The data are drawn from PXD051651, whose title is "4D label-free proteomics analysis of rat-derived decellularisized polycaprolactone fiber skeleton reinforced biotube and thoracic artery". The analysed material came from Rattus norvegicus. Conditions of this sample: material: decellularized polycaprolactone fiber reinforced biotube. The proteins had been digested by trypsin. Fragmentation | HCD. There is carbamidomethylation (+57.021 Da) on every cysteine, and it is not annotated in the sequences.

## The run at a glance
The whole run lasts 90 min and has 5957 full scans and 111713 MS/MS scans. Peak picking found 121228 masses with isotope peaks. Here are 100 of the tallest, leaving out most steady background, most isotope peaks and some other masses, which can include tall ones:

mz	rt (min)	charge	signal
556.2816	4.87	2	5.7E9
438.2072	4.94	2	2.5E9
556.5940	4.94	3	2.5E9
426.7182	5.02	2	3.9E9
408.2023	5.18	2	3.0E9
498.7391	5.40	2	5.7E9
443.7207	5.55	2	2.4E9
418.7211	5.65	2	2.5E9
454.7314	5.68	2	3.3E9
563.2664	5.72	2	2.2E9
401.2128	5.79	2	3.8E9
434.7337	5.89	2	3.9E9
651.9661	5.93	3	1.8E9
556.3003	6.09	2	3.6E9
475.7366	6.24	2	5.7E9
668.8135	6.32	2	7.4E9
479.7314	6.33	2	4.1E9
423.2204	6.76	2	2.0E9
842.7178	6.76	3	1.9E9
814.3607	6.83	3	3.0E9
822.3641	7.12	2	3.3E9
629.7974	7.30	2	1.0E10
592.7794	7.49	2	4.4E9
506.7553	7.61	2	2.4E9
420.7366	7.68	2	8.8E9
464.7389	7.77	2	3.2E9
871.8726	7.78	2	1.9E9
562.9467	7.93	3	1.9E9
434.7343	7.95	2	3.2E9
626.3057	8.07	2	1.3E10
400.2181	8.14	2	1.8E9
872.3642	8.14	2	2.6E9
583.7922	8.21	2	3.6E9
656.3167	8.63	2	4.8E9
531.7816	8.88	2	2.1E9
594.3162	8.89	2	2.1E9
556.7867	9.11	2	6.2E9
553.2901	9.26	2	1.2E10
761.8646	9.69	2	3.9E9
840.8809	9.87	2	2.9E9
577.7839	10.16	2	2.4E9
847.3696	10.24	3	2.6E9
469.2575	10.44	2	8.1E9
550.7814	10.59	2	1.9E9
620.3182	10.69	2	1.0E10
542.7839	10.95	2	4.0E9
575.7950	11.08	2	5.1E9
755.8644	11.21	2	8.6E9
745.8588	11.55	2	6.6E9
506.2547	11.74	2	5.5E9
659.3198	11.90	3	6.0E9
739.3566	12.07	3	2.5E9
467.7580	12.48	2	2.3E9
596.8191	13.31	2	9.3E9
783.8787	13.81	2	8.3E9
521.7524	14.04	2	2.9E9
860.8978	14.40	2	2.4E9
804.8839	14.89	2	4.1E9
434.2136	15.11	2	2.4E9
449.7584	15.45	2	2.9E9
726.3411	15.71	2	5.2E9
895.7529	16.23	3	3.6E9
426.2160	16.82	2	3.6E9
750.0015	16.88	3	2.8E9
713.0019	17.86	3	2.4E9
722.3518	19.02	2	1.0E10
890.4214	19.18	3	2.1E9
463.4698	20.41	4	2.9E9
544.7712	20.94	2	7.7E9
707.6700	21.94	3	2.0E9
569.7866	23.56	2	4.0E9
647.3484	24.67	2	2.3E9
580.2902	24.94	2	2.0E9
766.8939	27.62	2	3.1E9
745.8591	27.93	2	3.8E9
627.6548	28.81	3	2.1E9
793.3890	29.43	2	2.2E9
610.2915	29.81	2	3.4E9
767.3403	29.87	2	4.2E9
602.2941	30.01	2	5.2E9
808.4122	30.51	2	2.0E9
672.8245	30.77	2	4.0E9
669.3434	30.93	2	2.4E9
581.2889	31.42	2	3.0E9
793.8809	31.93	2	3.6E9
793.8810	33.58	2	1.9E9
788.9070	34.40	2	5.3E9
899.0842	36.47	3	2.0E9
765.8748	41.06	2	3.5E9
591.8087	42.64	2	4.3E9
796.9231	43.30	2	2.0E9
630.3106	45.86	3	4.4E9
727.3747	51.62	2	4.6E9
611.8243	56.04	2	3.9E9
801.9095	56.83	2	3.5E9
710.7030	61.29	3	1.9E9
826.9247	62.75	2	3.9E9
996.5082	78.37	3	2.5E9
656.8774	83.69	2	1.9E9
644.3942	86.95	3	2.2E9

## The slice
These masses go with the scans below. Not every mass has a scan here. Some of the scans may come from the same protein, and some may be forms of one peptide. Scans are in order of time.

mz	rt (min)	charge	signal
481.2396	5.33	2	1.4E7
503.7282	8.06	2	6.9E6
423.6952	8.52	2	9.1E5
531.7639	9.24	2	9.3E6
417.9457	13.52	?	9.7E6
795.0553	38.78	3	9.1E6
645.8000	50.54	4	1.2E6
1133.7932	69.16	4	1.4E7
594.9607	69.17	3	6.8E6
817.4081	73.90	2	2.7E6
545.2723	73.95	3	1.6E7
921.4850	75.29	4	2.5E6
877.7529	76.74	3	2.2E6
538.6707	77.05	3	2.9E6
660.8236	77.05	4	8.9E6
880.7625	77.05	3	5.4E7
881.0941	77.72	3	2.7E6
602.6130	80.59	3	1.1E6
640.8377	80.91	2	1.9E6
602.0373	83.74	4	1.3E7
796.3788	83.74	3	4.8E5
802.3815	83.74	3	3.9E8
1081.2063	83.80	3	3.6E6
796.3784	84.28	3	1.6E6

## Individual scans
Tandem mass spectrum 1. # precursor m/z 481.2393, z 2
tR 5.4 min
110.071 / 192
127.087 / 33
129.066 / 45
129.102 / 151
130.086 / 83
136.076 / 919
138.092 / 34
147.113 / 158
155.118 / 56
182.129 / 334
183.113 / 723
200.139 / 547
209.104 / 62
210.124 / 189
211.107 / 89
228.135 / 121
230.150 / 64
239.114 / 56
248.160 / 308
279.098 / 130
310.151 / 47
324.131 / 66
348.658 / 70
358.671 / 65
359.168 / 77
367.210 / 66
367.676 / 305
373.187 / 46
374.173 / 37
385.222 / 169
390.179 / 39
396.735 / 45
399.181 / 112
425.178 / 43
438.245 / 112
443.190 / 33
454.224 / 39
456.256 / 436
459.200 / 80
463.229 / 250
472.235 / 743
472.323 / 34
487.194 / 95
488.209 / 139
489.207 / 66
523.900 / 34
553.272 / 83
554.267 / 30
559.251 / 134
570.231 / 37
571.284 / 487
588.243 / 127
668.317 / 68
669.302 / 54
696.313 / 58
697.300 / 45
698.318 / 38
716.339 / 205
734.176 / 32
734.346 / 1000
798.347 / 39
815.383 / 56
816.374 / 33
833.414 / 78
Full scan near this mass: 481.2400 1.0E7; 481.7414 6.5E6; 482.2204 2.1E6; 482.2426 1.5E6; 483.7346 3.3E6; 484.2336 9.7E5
Explained peaks: 110.071 Imm-H; 129.102 y1-H2O; 130.086 y1-NH3; 136.076 Imm-Y; 147.113 y1; 200.139 a2; 209.104 internal AH; 210.124 b2-H2O; 211.107 b2-NH3; 228.135 b2; 230.150 y2-H2O; 239.114 internal HT; 248.160 y2; 279.098 internal YD; 310.151 internal AHT; 324.131 internal DAH; 348.658 b6-H2O 2+; 358.671 y6-H2O 2+; 359.168 y6-NH3 2+; 367.210 y3-H2O; 367.676 y6 2+; 373.187 b3-H2O; 374.173 b3-NH3; 385.222 y3; 399.181 b7-H2O 2+; 425.178 internal DAHT; 438.245 y4-H2O; 456.256 y4; 472.235 precursor-H2O 2+; 487.194 internal YDAH; 488.209 b4-H2O; 553.272 y5-H2O; 559.251 b5-H2O; 571.284 y5; 696.313 b6-H2O; 697.300 b6-NH3; 716.339 y6-H2O; 734.346 y6; 798.347 b7-NH3; 833.414 y7
Top candidate: QVYDAHTK - 0.99

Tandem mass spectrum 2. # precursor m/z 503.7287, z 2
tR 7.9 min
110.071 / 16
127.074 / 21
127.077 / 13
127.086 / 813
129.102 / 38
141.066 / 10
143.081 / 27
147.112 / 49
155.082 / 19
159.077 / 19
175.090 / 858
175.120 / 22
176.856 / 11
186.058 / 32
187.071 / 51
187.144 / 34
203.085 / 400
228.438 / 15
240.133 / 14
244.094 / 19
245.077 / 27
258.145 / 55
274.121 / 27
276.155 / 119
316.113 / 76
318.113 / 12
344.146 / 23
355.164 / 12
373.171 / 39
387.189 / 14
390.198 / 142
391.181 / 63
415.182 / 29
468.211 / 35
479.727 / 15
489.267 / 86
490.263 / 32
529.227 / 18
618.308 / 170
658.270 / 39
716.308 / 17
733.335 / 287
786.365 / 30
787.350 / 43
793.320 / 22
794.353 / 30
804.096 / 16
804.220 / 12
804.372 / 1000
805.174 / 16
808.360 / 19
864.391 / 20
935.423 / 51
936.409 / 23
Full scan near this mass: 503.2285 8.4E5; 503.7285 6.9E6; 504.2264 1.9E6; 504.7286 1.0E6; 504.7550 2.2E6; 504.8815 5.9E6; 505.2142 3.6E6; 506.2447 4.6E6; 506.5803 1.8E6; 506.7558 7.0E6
Explained peaks: 129.102 y1-H2O; 147.112 y1; 159.077 internal AD-CO; 175.090 a2; 187.071 internal AD; 203.085 b2; 244.094 internal NE; 245.077 internal DE; 258.145 y2-H2O; 274.121 b3; 276.155 y2; 316.113 internal ADE; 318.113 internal MAD; 344.146 internal DEV; 373.171 y3-NH3; 390.198 y3; 415.182 internal ADEV; 468.211 y8 2+; 489.267 y4; 618.308 y5; 716.308 y6-NH3; 733.335 y6; 786.365 y7-H2O; 787.350 y7-NH3; 804.372 y7
Top candidate: AMADEVNEK - 0.99

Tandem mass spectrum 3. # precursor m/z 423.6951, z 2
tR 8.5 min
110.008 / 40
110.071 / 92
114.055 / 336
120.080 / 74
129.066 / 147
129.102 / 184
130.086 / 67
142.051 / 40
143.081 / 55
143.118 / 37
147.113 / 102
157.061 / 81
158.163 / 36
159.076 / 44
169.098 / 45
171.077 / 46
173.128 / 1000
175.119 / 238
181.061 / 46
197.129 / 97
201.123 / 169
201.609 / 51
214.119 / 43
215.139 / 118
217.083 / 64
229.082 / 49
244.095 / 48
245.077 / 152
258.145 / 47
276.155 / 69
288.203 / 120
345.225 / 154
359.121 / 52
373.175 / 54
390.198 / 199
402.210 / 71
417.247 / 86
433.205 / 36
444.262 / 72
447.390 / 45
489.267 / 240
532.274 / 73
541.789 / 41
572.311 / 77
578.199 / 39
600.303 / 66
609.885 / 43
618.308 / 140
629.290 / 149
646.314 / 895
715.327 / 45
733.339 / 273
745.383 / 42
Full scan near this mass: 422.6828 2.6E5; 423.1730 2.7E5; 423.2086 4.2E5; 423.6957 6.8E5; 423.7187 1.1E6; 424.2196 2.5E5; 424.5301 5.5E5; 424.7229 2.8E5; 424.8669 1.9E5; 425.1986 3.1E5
Against scan 2, this peptide measures about 160.07 Da lighter. Recurring here: scan 2's y1, y2, y3, y4, y5 and y6. Moved by the same mass: that scan's b3 to 114.055 (b1 here).
Explained peaks: 114.055 b1; 129.102 y1-H2O; 130.086 y1-NH3; 147.113 y1; 229.082 b2; 258.145 y2-H2O; 276.155 y2; 373.175 y3-NH3; 390.198 y3; 489.267 y4; 600.303 y5-H2O; 618.308 y5; 715.327 y6-H2O; 733.339 y6
Top candidate: [Acetyl]-ADEVNEK - 0.99

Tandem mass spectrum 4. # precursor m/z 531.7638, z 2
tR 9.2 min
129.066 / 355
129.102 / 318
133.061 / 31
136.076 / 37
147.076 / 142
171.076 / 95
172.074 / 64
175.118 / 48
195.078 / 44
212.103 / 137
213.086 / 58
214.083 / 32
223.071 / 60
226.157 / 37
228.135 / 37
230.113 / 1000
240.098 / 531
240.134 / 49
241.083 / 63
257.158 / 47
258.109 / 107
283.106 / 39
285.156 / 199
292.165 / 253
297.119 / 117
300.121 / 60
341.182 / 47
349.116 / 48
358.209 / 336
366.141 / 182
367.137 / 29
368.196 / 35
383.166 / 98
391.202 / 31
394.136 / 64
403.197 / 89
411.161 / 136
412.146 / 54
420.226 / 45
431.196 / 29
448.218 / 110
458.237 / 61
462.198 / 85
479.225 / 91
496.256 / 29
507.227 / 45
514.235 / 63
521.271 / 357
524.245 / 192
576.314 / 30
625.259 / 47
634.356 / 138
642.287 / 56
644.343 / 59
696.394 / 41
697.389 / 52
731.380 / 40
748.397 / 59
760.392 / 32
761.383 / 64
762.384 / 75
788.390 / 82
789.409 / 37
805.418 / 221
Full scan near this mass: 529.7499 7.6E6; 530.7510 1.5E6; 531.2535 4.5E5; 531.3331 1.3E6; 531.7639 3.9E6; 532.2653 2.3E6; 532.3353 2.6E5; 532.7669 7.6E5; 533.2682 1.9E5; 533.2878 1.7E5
Explained peaks: 133.061 y1; 136.076 Imm-Y; 172.074 internal GN; 212.103 y2-H2O; 213.086 y2-NH3; 226.157 internal KP; 228.135 internal NI; 230.113 y2; 240.098 b2-H2O; 241.083 b2-NH3; 258.109 b2; 285.156 internal GNI; 292.165 internal YK; 297.119 b3-H2O; 341.182 y3-NH3; 358.209 y3; 411.161 b4-H2O; 412.146 b4-NH3; 448.218 internal GNIY; 521.271 y4; 524.245 b5-H2O; 634.356 y5; 731.380 y6-NH3; 748.397 y6; 788.390 y7-NH3; 805.418 y7
Top candidate: EQGNIYKPN - 0.99

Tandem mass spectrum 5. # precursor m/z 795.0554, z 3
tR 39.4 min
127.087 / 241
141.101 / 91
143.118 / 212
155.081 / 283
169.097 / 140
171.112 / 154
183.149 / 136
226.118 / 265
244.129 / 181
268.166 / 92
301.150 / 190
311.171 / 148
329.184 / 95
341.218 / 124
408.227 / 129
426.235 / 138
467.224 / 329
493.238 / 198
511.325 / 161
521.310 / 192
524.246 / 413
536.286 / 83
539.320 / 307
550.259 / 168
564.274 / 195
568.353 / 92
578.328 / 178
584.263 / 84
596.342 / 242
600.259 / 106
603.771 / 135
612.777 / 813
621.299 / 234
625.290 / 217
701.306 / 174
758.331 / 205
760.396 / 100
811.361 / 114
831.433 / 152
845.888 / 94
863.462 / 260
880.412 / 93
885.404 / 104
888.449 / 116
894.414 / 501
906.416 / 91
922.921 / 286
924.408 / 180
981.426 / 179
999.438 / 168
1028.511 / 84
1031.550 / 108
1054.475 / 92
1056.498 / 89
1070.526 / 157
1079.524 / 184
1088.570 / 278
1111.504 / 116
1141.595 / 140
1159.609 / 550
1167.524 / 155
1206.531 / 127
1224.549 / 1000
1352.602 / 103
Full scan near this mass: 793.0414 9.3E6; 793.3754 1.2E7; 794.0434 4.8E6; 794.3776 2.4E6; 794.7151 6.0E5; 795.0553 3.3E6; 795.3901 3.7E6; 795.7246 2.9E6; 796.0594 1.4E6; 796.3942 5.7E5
Explained peaks: none made
Top candidate: unidentified

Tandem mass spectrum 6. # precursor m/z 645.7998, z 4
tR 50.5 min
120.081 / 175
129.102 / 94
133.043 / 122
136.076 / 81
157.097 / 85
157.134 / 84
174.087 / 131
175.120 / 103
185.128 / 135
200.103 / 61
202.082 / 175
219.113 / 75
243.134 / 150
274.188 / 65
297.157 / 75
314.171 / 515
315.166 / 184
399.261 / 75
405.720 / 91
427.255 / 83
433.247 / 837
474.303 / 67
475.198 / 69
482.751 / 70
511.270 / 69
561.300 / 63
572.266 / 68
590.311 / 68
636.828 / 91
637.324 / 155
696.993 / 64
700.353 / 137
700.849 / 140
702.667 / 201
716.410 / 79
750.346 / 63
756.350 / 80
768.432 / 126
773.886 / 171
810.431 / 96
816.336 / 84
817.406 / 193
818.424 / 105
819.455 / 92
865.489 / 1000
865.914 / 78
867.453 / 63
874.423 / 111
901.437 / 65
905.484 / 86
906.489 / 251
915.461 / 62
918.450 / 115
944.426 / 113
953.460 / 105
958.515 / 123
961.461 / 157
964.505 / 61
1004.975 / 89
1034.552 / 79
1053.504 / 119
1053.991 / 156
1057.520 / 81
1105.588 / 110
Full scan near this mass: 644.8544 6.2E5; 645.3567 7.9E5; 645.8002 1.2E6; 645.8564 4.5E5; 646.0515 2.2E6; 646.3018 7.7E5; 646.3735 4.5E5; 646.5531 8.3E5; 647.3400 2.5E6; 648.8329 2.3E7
Explained peaks: 120.081 Imm-F; 129.102 y1-H2O; 133.043 Imm-C(cam); 174.087 a2; 202.082 b2; 297.157 b3-H2O; 315.166 b3; 475.198 b4; 572.266 y4; 700.353 y11 2+; 700.849 y11 2+ 13C; 702.667 y18 3+; 773.886 y12 2+; 816.336 y6; 817.406 y13 2+; 865.914 y14-NH3 2+; 874.423 y14 2+; 944.426 y7; 961.461 y16 2+; 1004.975 b18 2+; 1053.504 y18 2+; 1057.520 y8
Top candidate: NSLCPSSSNSFTQLLKEDCHQK - 0.99

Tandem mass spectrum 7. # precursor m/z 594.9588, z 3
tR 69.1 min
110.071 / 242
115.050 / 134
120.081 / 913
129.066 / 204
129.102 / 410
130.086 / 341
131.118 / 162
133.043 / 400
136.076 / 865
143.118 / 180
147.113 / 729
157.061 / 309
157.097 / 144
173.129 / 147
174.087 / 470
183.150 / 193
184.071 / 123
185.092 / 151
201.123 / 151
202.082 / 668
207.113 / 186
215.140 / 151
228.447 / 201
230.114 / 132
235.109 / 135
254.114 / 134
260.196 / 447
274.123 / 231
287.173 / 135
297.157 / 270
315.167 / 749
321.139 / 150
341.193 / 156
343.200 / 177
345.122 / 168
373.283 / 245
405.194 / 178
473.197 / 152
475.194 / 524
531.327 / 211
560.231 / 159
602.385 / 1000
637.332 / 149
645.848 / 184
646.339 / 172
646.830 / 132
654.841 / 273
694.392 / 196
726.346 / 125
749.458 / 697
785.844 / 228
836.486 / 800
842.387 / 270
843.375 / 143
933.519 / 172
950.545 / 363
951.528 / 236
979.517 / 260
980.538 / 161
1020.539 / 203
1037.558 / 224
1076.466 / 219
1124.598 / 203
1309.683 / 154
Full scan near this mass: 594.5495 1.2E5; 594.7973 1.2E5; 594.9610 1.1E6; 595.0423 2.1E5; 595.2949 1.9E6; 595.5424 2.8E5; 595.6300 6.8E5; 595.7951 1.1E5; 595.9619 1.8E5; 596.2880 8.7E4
Relative to scan 6, the neutral mass is about 797.32 Da lighter. Shared peaks include that scan's b2, b3 and b4. Shifted by that mass, divided by the ion's charge: that scan's y7 to 147.113 (y1 here), y18 2+ to 654.841 (y12 2+ here).
Explained peaks: 120.081 Imm-F; 129.102 y1-H2O; 130.086 y1-NH3; 133.043 Imm-C(cam); 147.113 y1; 157.097 internal PS-CO; 173.129 internal SL-CO; 174.087 a2; 184.071 b2-H2O; 185.092 internal PS; 201.123 internal SL; 202.082 b2; 207.113 internal SF-CO; 230.114 internal TQ; 235.109 internal SF; 260.196 y2; 274.123 internal LC; 287.173 a3; 297.157 b3-H2O; 315.167 b3; 345.122 internal CPS; 373.283 y3; 473.197 internal PSSSN; 475.194 b4; 560.231 internal PSSSNS; 602.385 y5; 645.848 y12-H2O 2+; 646.339 y12-NH3 2+; 654.841 y12 2+; 726.346 y13-NH3 2+; 749.458 y6; 836.486 y7; 933.519 y8-NH3; 950.545 y8; 1020.539 y9-NH3; 1037.558 y9; 1124.598 y10
Top candidate: NSLCPSSSNSFTQLLK - 0.99

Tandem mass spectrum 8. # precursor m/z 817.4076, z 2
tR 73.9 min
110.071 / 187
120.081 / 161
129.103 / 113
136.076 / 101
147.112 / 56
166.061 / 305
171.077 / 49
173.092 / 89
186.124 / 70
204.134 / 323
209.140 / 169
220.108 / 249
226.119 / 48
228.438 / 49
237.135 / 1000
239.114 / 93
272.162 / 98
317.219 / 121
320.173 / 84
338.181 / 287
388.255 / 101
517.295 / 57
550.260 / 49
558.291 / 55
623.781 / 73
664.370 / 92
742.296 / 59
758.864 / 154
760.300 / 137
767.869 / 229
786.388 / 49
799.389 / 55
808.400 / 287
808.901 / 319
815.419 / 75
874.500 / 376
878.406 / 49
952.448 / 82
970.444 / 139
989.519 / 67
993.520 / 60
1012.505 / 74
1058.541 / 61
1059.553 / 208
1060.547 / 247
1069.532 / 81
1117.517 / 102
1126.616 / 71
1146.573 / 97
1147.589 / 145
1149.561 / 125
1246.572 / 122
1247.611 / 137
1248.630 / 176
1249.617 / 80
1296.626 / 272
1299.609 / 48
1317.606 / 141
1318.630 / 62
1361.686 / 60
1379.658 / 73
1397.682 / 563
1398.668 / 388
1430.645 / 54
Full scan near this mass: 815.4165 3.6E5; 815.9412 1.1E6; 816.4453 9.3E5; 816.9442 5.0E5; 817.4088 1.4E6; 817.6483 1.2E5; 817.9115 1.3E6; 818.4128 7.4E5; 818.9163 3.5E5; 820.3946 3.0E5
Explained peaks: 110.071 Imm-H; 120.081 Imm-F; 129.103 y1-H2O; 147.112 y1; 186.124 y2-H2O; 204.134 y2; 209.140 a2; 237.135 b2; 239.114 internal HT; 317.219 y3; 320.173 b3-H2O; 338.181 b3; 388.255 y4; 517.295 y5; 550.260 b9-H2O 2+; 558.291 internal PLFEA; 623.781 b10 2+; 664.370 y6; 742.296 b6-H2O; 758.864 y13-H2O 2+; 760.300 b6; 767.869 y13 2+; 808.400 precursor-H2O 2+; 808.901 precursor-NH3 2+; 874.500 y8; 952.448 b8-H2O; 970.444 b8; 989.519 y9; 1117.517 b9; 1149.561 y10; 1246.572 b10; 1296.626 y11; 1317.606 b11; 1379.658 y12-H2O; 1397.682 y12
Top candidate: VHTFCDPLFEAIGK - 0.99

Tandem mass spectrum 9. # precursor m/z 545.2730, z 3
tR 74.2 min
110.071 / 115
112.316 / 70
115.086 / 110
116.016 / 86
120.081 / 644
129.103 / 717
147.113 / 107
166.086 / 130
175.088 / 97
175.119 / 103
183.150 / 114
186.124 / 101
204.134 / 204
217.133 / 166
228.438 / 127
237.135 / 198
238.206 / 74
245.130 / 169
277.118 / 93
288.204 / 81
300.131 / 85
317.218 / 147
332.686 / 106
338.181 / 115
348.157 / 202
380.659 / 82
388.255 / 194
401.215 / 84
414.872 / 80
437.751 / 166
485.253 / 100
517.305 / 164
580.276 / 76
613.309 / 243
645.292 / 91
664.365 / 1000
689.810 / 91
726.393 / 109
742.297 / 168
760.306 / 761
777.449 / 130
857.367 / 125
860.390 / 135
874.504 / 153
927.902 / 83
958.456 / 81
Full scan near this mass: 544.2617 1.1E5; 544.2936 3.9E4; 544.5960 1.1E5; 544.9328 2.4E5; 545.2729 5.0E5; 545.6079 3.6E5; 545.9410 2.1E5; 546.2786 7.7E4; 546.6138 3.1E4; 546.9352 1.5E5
The same neutral mass as scan 8, in a different charge state and at about the same time. The peaks in common include scan 8's b6, y1, y2, y3, y4, y5, y6 and y8.
Explained peaks: 110.071 Imm-H; 120.081 Imm-F; 129.103 y1-H2O; 147.113 y1; 186.124 y2-H2O; 204.134 y2; 237.135 b2; 277.118 internal FE; 317.218 y3; 332.686 y6 2+; 338.181 b3; 348.157 internal FEA; 380.659 b6 2+; 388.255 y4; 437.751 y8 2+; 485.253 b4; 517.305 y5; 645.292 b5; 664.365 y6; 742.297 b6-H2O; 760.306 b6; 777.449 y7; 857.367 b7; 874.504 y8
Top candidate: VHTFCDPLFEAIGK - 0.99

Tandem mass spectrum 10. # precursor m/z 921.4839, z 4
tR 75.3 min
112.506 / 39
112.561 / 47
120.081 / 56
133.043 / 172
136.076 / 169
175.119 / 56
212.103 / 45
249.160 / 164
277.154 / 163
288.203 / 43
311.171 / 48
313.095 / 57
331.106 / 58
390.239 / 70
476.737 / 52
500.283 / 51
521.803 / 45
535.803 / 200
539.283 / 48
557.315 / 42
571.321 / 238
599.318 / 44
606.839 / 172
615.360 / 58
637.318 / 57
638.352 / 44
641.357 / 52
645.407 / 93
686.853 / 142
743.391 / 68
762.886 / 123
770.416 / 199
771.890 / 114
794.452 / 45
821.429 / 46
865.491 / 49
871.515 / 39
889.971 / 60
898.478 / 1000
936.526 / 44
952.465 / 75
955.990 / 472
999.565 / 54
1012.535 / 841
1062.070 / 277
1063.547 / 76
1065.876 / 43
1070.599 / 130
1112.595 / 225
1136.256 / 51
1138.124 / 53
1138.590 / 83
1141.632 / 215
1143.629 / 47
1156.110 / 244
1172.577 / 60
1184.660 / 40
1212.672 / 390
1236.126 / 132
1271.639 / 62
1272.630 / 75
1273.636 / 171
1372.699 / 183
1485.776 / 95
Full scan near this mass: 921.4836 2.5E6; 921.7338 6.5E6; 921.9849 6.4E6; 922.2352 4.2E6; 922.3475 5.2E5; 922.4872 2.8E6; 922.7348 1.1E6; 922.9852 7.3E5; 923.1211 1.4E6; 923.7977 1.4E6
Explained peaks: 133.043 Imm-C(cam); 136.076 Imm-Y; 175.119 y1; 212.103 internal PN; 249.160 a2; 277.154 b2; 288.203 y2; 311.171 internal PNV; 390.239 b3; 500.283 b8 2+; 535.803 b9 2+; 571.321 b10 2+; 599.318 y15 3+; 606.839 b11 2+; 637.318 y10 2+; 645.407 b5; 686.853 b12 2+; 743.391 y12 2+; 770.416 y6; 771.890 b14-H2O 2+; 821.429 b15-H2O 2+; 889.971 y15-NH3 2+; 898.478 y15 2+; 955.990 y16 2+; 999.565 b8; 1062.070 y18 2+; 1070.599 b9; 1112.595 y19 2+; 1136.256 y30 3+; 1141.632 b10; 1156.110 b21 2+; 1172.577 y9; 1212.672 b11; 1236.126 y21 2+; 1271.639 y22 2+; 1273.636 y10; 1372.699 b12; 1485.776 y12
Top candidate: LYLVRPEQAAACSTVLDPNVLVTCNKPQQEIR - 0.99

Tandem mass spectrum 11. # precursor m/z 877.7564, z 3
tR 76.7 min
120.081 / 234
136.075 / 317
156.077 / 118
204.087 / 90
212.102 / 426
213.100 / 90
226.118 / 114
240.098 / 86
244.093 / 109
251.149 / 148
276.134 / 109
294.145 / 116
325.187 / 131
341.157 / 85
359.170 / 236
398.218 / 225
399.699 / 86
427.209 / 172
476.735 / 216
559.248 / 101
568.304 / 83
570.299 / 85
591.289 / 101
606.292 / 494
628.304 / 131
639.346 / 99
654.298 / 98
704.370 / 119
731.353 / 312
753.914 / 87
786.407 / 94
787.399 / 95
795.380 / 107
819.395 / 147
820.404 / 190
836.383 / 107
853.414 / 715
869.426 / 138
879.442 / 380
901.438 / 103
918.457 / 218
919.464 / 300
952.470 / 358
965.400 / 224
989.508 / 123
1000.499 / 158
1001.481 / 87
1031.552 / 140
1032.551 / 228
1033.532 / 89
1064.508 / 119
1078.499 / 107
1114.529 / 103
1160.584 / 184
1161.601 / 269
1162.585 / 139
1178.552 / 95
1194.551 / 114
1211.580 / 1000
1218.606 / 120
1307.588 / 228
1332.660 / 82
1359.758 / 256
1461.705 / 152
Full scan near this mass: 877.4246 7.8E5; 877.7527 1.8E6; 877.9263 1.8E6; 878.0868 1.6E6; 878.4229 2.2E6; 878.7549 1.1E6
Explained peaks: 120.081 Imm-F; 136.075 Imm-Y; 156.077 y1; 212.102 y4-NH3 2+; 213.100 y2; 226.118 internal QP; 244.093 internal NE; 325.187 b3-H2O; 341.157 y3; 359.170 internal PNF; 427.209 y8 2+; 559.248 internal PQAFD; 568.304 b5; 606.292 y11 2+; 628.304 y6; 639.346 b6; 786.407 b7; 836.383 y8-NH3; 853.414 y8; 901.438 b8; 1000.499 y9; 1064.508 b9; 1114.529 y10; 1178.552 b10; 1194.551 y11-NH3; 1211.580 y11; 1307.588 b11
Top candidate: LTQPQAFDYNEIPNFPQSTVQGH - 0.99

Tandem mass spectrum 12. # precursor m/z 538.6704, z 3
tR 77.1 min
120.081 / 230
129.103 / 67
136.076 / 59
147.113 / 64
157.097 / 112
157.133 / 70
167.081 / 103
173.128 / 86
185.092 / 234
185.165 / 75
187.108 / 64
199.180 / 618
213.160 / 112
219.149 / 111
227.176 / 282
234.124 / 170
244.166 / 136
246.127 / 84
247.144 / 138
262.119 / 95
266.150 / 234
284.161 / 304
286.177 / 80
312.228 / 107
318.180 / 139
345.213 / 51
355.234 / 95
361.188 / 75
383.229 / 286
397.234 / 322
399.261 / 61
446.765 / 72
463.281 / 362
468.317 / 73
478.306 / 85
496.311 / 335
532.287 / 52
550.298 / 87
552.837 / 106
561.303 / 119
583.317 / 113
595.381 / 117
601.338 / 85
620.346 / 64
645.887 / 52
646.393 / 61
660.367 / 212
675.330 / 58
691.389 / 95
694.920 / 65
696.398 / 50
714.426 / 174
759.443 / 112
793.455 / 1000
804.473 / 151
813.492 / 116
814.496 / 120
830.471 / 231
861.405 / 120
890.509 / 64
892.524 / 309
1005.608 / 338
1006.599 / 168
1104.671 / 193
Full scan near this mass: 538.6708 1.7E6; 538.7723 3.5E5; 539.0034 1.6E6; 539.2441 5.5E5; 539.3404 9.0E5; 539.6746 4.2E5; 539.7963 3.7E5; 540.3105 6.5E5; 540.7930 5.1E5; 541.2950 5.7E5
Explained peaks: 129.103 y1-H2O; 147.113 y1; 199.180 a2; 227.176 b2; 244.166 y2; 266.150 internal PSV-H2O; 284.161 internal PSV; 286.177 internal SVV; 312.228 internal VVL; 345.213 y3; 383.229 internal PSVV; 397.234 y7 2+; 399.261 internal SVVL; 446.765 y8 2+; 463.281 y13 3+; 496.311 internal PSVVL; 550.298 internal PLHTT; 552.837 y10 2+; 583.317 y5; 595.381 internal PSVVLV; 645.887 y12 2+; 646.393 y12 2+ 13C; 696.398 y6; 793.455 y7; 892.524 y8; 1005.608 y9; 1104.671 y10
Top candidate: ILPSVVLVPLHTTPK - 0.99

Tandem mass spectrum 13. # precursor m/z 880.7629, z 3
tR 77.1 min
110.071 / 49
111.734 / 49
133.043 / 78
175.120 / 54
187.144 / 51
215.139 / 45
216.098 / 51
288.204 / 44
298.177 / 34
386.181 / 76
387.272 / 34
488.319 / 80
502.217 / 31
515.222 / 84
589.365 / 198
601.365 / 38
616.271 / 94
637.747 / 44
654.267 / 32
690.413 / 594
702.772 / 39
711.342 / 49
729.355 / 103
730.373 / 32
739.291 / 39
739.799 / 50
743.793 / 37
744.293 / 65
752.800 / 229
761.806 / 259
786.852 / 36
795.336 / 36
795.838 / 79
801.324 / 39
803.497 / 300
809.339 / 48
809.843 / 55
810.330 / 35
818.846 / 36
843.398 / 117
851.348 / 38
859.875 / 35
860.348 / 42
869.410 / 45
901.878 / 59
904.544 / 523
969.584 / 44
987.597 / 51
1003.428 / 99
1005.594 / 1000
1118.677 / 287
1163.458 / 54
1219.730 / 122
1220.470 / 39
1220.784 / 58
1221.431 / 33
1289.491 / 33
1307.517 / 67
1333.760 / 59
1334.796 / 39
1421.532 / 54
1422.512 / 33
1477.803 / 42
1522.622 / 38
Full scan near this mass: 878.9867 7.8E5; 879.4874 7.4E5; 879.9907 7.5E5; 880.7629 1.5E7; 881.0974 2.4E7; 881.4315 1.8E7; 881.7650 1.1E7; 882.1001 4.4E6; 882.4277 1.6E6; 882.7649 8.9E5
Explained peaks: 110.071 Imm-H; 133.043 Imm-C(cam); 175.120 y1; 187.144 internal TL-CO; 215.139 internal TL; 216.098 internal NT; 288.204 y2; 386.181 b3; 387.272 y3; 488.319 y4; 502.217 b8 2+; 515.222 b4; 589.365 y5; 601.365 y11-H2O 2+; 616.271 b5; 654.267 b11 2+; 690.413 y6; 702.772 b12-NH3 2+; 711.342 b6-H2O; 729.355 b6; 752.800 b13-H2O 2+; 761.806 b13 2+; 803.497 y7; 809.339 b14-H2O 2+; 809.843 b14-NH3 2+; 843.398 b7; 859.875 b15-H2O 2+; 860.348 b15-NH3 2+; 904.544 y8; 1003.428 b8; 1005.594 y9; 1118.677 y10; 1163.458 b9; 1219.730 y11; 1220.470 b10; 1289.491 b11-H2O; 1307.517 b11; 1333.760 y12
Top candidate: TFHETLNCCGSNTLTTLTTTVLR - 0.99

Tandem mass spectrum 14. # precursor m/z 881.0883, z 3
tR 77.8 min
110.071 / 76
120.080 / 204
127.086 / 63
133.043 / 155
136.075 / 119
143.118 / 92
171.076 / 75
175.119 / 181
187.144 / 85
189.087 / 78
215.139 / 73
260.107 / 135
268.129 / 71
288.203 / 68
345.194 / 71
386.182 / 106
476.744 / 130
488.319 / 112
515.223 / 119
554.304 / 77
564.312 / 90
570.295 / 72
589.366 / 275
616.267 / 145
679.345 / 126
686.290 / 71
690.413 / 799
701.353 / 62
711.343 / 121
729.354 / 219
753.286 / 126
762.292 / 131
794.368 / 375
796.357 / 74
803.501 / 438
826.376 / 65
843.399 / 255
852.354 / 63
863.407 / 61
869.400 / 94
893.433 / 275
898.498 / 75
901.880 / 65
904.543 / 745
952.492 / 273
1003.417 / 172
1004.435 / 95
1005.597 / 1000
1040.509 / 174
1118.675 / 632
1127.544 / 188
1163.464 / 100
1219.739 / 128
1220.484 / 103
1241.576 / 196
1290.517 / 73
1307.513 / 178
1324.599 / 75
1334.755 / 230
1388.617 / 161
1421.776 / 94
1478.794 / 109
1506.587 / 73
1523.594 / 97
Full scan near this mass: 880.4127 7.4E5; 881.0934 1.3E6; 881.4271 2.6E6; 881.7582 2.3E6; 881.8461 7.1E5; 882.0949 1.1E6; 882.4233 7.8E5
Relative to scan 13, this peptide measures about 0.98 Da heavier. Shared peaks include that scan's y4, y5, y6, y7, y8, y9, y10 and y11. Moved by the same mass, divided by the ion's charge: that scan's b13 2+ to 762.292, y12 to 1334.755.
Explained peaks: 110.071 Imm-H; 120.080 Imm-F; 133.043 Imm-C(cam); 175.119 y1; 187.144 internal TL-CO; 215.139 internal TL; 288.203 y2; 386.182 b3; 488.319 y4; 515.223 b4; 589.366 y5; 616.267 b5; 690.413 y6; 711.343 b6-H2O; 729.354 b6; 753.286 b13-H2O 2+; 762.292 b13 2+; 803.501 y7; 826.376 b7-NH3; 843.399 b7; 904.543 y8; 1003.417 b8; 1005.597 y9; 1118.675 y10; 1163.464 b9; 1219.739 y11; 1220.484 b10; 1307.513 b11; 1334.755 y12; 1421.776 y13; 1478.794 y14; 1506.587 b13-NH3; 1523.594 b13
Top candidate: TFHETLNCCGSN[Deamidated]TLTTLTTTVLR - 0.98

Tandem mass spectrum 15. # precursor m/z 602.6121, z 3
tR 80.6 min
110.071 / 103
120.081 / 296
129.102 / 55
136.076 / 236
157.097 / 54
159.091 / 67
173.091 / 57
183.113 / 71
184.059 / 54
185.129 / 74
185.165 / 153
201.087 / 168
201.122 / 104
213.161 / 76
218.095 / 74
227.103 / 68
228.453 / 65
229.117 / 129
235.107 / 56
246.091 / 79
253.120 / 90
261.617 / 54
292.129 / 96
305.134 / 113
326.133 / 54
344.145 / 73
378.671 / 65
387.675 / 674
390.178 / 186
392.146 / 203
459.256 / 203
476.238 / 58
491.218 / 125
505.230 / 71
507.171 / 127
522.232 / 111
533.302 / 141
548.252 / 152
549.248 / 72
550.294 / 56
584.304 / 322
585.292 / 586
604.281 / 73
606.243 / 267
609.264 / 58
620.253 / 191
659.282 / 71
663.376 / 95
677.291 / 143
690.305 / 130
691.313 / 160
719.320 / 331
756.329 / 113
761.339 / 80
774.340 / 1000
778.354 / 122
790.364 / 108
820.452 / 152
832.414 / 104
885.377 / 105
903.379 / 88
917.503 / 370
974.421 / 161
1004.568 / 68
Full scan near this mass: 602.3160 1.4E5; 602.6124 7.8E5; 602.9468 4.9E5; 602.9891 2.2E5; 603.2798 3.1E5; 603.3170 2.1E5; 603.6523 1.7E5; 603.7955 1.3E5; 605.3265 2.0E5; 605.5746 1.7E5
Explained peaks: 110.071 Imm-H; 120.081 Imm-F; 173.091 internal AE-CO; 185.129 internal IA; 185.165 internal VI-CO; 201.087 internal AE; 201.122 a2; 213.161 internal VI; 227.103 internal EP; 229.117 b2; 235.107 y2-H2O; 253.120 y2; 326.133 internal EDV-H2O; 344.145 internal EDV; 378.671 y7-H2O 2+; 387.675 y7 2+; 390.178 y3; 392.146 internal DFE; 491.218 y4; 505.230 b4; 507.171 internal DFED; 522.232 internal PEGTH; 548.252 y5; 609.264 internal PEGTHS; 620.253 b5; 659.282 y6-H2O; 677.291 y6; 719.320 b6; 756.329 y7-H2O; 774.340 y7; 832.414 b7; 885.377 y8-H2O; 903.379 y8; 974.421 y9
Top candidate: IDFEDVIAEPEGTHSF - 0.99

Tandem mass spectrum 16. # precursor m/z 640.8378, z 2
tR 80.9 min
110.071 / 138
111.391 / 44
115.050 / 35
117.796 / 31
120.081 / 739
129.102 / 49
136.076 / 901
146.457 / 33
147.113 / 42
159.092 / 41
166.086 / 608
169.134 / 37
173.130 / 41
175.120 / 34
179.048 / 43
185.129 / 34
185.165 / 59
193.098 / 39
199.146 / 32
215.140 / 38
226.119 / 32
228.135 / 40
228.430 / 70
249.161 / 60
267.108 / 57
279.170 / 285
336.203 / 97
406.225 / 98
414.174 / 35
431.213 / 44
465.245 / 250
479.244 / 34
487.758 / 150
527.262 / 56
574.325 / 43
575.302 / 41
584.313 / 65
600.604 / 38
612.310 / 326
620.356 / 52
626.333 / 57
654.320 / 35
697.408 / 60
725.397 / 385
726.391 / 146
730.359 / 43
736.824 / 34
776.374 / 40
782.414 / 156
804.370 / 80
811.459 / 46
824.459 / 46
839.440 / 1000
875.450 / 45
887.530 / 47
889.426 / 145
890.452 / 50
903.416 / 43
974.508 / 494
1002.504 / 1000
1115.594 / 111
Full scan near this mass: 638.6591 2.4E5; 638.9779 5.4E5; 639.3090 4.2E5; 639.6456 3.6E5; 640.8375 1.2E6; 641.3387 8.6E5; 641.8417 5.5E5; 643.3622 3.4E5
Explained peaks: 110.071 Imm-H; 115.050 internal GG; 120.081 Imm-F; 136.076 Imm-Y; 166.086 y1; 199.146 b2; 228.135 internal IGG; 267.108 internal HE; 279.170 y2; 336.203 b3; 414.174 internal HEF; 465.245 b4; 527.262 internal HEFI; 612.310 b5; 725.397 b6; 782.414 b7; 839.440 b8; 974.508 a9; 1002.504 b9; 1115.594 b10
Top candidate: VVHEFIGGYIF - 0.99

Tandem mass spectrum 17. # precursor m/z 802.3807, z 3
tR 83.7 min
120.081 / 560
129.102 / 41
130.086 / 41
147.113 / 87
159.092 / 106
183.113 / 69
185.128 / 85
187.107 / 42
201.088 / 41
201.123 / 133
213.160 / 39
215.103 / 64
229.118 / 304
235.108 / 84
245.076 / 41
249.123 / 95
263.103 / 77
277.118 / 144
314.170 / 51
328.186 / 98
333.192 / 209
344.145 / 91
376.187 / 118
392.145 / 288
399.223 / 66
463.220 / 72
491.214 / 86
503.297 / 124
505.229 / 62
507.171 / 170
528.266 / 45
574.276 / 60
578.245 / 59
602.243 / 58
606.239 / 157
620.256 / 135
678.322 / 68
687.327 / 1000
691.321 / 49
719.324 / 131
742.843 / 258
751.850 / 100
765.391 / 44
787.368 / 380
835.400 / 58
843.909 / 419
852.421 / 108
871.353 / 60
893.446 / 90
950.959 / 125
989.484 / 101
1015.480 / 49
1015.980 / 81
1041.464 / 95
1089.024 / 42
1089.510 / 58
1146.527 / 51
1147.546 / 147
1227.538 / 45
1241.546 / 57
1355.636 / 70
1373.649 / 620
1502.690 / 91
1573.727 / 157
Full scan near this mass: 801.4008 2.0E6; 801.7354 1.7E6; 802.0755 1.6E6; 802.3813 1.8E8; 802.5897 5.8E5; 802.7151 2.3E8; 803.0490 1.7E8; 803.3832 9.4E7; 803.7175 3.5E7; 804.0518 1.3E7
Compared with scan 15, the neutral mass is about 599.31 Da heavier. Recurring here: scan 15's b2, b4, b5 and b6. Shifted by that mass, divided by the ion's charge: scan 15's y2 to 852.421 (y7 here), y3 to 989.484 (y8 here), y5 to 1147.546 (y10 here), y7 to 1373.649 (y12 here), y7 2+ to 687.327 (y12 2+ here).
Explained peaks: 120.081 Imm-F; 129.102 y1-H2O; 130.086 y1-NH3; 147.113 y1; 159.092 Imm-W; 185.128 internal IA; 187.107 internal DV-CO; 201.088 internal AE; 201.123 a2; 213.160 internal VI; 215.103 internal DV; 229.118 b2; 235.108 internal SF; 245.076 internal ED; 249.123 internal FE-CO; 263.103 internal DF; 277.118 internal FE; 314.170 internal IAE; 328.186 internal DVI; 333.192 y2; 344.145 internal EDV; 376.187 b3; 392.145 internal DFE; 399.223 internal DVIA; 491.214 internal FEDV; 503.297 y4; 505.229 b4; 507.171 internal DFED; 574.276 y10 2+; 602.243 b5-H2O; 620.256 b5; 678.322 y12-H2O 2+; 687.327 y12 2+; 719.324 b6; 742.843 y13-H2O 2+; 751.850 y13 2+; 765.391 y6; 787.368 y14 2+; 835.400 y7-NH3; 843.909 y15 2+; 852.421 y7; 893.446 y16 2+; 950.959 y17 2+; 989.484 y8; 1015.480 y18 2+; 1015.980 y18 2+ 13C; 1146.527 y20 2+; 1147.546 y10; 1355.636 y12-H2O; 1373.649 y12; 1502.690 y13; 1573.727 y14
Top candidate: IDFEDVIAEPEGTHSFDGIWK - 0.99

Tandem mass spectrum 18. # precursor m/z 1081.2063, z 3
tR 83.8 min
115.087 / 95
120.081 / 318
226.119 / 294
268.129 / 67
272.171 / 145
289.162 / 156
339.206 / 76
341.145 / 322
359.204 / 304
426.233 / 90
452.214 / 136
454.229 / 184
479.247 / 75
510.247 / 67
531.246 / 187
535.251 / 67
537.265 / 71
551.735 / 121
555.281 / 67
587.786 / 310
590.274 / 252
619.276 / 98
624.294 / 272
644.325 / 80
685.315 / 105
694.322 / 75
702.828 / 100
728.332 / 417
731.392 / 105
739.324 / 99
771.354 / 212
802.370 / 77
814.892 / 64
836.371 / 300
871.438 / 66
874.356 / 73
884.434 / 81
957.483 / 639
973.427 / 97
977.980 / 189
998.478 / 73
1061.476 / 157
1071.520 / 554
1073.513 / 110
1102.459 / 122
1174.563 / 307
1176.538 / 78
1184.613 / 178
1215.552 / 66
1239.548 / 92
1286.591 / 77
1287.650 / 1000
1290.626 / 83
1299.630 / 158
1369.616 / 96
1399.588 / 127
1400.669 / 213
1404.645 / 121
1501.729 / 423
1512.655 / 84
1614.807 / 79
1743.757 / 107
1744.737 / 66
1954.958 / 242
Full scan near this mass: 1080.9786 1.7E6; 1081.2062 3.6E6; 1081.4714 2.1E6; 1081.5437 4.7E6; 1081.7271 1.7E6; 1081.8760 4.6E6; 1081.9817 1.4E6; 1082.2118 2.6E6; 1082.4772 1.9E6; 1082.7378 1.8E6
Explained peaks: 226.119 internal PQ; 272.171 y2; 341.145 internal DPQ; 359.204 y3; 454.229 internal DPQL; 479.247 y8 2+; 510.247 b4; 531.246 b9 2+; 587.786 b10 2+; 624.294 b5; 644.325 b11 2+; 731.392 y6; 836.371 b7; 957.483 y8; 977.980 y17 2+; 1061.476 b9; 1071.520 y9; 1174.563 b10; 1184.613 y10; 1287.650 b11; 1299.630 y11; 1400.669 y12; 1501.729 y13; 1614.807 y14; 1954.958 y17
Top candidate: MQHLNPDPQLIPDQITTDINPECLVSPR - 0.99

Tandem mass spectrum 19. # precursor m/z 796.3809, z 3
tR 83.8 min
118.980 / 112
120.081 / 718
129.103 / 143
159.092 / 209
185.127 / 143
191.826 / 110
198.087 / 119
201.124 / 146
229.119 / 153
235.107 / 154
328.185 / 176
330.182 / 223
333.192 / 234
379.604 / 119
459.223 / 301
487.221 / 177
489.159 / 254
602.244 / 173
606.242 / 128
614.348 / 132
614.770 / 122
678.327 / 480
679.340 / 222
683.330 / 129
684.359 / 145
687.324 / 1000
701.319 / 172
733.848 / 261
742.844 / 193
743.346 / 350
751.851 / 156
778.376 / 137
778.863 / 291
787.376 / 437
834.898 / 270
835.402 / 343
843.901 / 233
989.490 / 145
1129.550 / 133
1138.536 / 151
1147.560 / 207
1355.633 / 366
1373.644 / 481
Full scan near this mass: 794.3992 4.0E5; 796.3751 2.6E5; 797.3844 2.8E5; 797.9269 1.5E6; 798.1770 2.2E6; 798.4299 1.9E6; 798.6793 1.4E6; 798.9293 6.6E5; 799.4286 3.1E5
Against scan 17, the neutral mass is about 18.00 Da lighter. The peaks in common include that scan's y2, y8, y10, y12, y12 2+, y13 2+, y14 2+ and y15 2+. Moved by the same mass: that scan's b4 to 487.221, b5 to 602.244, b6 to 701.319.
Explained peaks: 120.081 Imm-F; 129.103 y1-H2O; 159.092 Imm-W; 185.127 internal IA; 201.124 a2; 229.119 b2; 235.107 internal SF; 328.185 internal DVI; 333.192 y2; 459.223 a4; 487.221 b4; 602.244 b5; 678.327 y12-H2O 2+; 687.324 y12 2+; 701.319 b6; 742.844 y13-H2O 2+; 743.346 y13-NH3 2+; 751.851 y13 2+; 778.376 y14-H2O 2+; 778.863 y14-NH3 2+; 787.376 y14 2+; 834.898 y15-H2O 2+; 835.402 y7-NH3; 843.901 y15 2+; 989.490 y8; 1129.550 y10-H2O; 1147.560 y10; 1355.633 y12-H2O; 1373.644 y12
Top candidate: IDFE[Dehydrated]DVIAEPEGTHSFDGIWK - 0.60 / IDFED[Dehydrated]VIAEPEGTHSFDGIWK - 0.20 / something unlisted - 0.20

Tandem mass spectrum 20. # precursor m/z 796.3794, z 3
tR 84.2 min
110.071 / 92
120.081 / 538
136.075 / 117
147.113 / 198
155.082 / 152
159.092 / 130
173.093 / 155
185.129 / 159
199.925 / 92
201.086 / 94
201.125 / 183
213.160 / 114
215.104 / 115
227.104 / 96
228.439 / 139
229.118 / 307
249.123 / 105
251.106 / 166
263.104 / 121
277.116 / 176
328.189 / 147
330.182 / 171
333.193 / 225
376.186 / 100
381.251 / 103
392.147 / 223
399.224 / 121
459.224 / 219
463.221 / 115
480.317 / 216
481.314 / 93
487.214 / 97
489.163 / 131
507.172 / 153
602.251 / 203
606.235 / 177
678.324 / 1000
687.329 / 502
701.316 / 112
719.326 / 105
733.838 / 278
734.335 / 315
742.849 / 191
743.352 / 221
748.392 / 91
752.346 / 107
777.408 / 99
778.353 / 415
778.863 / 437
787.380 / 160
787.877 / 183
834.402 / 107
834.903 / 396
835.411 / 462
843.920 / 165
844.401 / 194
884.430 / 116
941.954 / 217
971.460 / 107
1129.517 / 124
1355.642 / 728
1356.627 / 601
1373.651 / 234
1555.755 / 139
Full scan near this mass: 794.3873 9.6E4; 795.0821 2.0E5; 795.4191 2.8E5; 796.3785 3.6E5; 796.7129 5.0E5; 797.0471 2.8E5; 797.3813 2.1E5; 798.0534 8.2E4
Explained peaks: none made
Top candidate: no peptide assigned

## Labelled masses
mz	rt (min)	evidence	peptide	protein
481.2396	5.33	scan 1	QVYDAHTK	Cav1
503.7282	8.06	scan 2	AMADEVNEK	Cav1
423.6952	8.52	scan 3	[Acetyl]-ADEVNEK	Cav1
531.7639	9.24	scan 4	EQGNIYKPN	Cav1
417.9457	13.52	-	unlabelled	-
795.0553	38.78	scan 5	unlabelled	-
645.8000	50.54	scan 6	NSLCPSSSNSFTQLLKEDCHQK	26 kDa cell surface protein TAPA-1 (A6HYA2)
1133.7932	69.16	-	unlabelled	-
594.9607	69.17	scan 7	NSLCPSSSNSFTQLLK	26 kDa cell surface protein TAPA-1 (A6HYA2)
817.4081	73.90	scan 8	VHTFCDPLFEAIGK	Cav1
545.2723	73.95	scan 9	VHTFCDPLFEAIGK	Cav1
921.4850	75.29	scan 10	LYLVRPEQAAACSTVLDPNVLVTCNKPQQEIR	Efnb1
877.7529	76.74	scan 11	LTQPQAFDYNEIPNFPQSTVQGH	Pnp
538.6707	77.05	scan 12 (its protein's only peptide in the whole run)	ILPSVVLVPLHTTPK	Dnase1l1 (rests on one peptide)
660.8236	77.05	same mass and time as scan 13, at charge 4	TFHETLNCCGSNTLTTLTTTVLR	26 kDa cell surface protein TAPA-1 (A6HYA2)
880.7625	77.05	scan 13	TFHETLNCCGSNTLTTLTTTVLR	26 kDa cell surface protein TAPA-1 (A6HYA2)
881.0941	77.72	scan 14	TFHETLNCCGSN[Deamidated]TLTTLTTTVLR	26 kDa cell surface protein TAPA-1 (A6HYA2)
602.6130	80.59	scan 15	IDFEDVIAEPEGTHSF	Cav1
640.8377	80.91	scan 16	VVHEFIGGYIF	Fermt2
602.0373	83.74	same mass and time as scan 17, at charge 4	IDFEDVIAEPEGTHSFDGIWK	Cav1
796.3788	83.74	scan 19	IDFE[Dehydrated]DVIAEPEGTHSFDGIWK (site uncertain)	Cav1
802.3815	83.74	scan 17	IDFEDVIAEPEGTHSFDGIWK	Cav1
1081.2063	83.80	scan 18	MQHLNPDPQLIPDQITTDINPECLVSPR	Fermt2
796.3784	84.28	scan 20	unlabelled	-

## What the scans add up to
- Scans 1, 2, 3, 4, 8, 9, 15, 17 and 19: 7 peptides of Caveolin-1 (Cav1, P41350). These scans cover residues 20-28, 31-47, 66-86 and 152-165 of its 178 residues.
- Scans 6, 7, 13 and 14: 3 peptides of 26 kDa cell surface protein TAPA-1 (rCG_47614, A6HYA2). These scans cover residues 78-122 of its 165 residues.
- Scans 16 and 18: 2 peptides of FERM domain containing kindlin 2 (Fermt2, A0A8I6G699). These scans cover residues 745-772 and 892-902 of its 927 residues.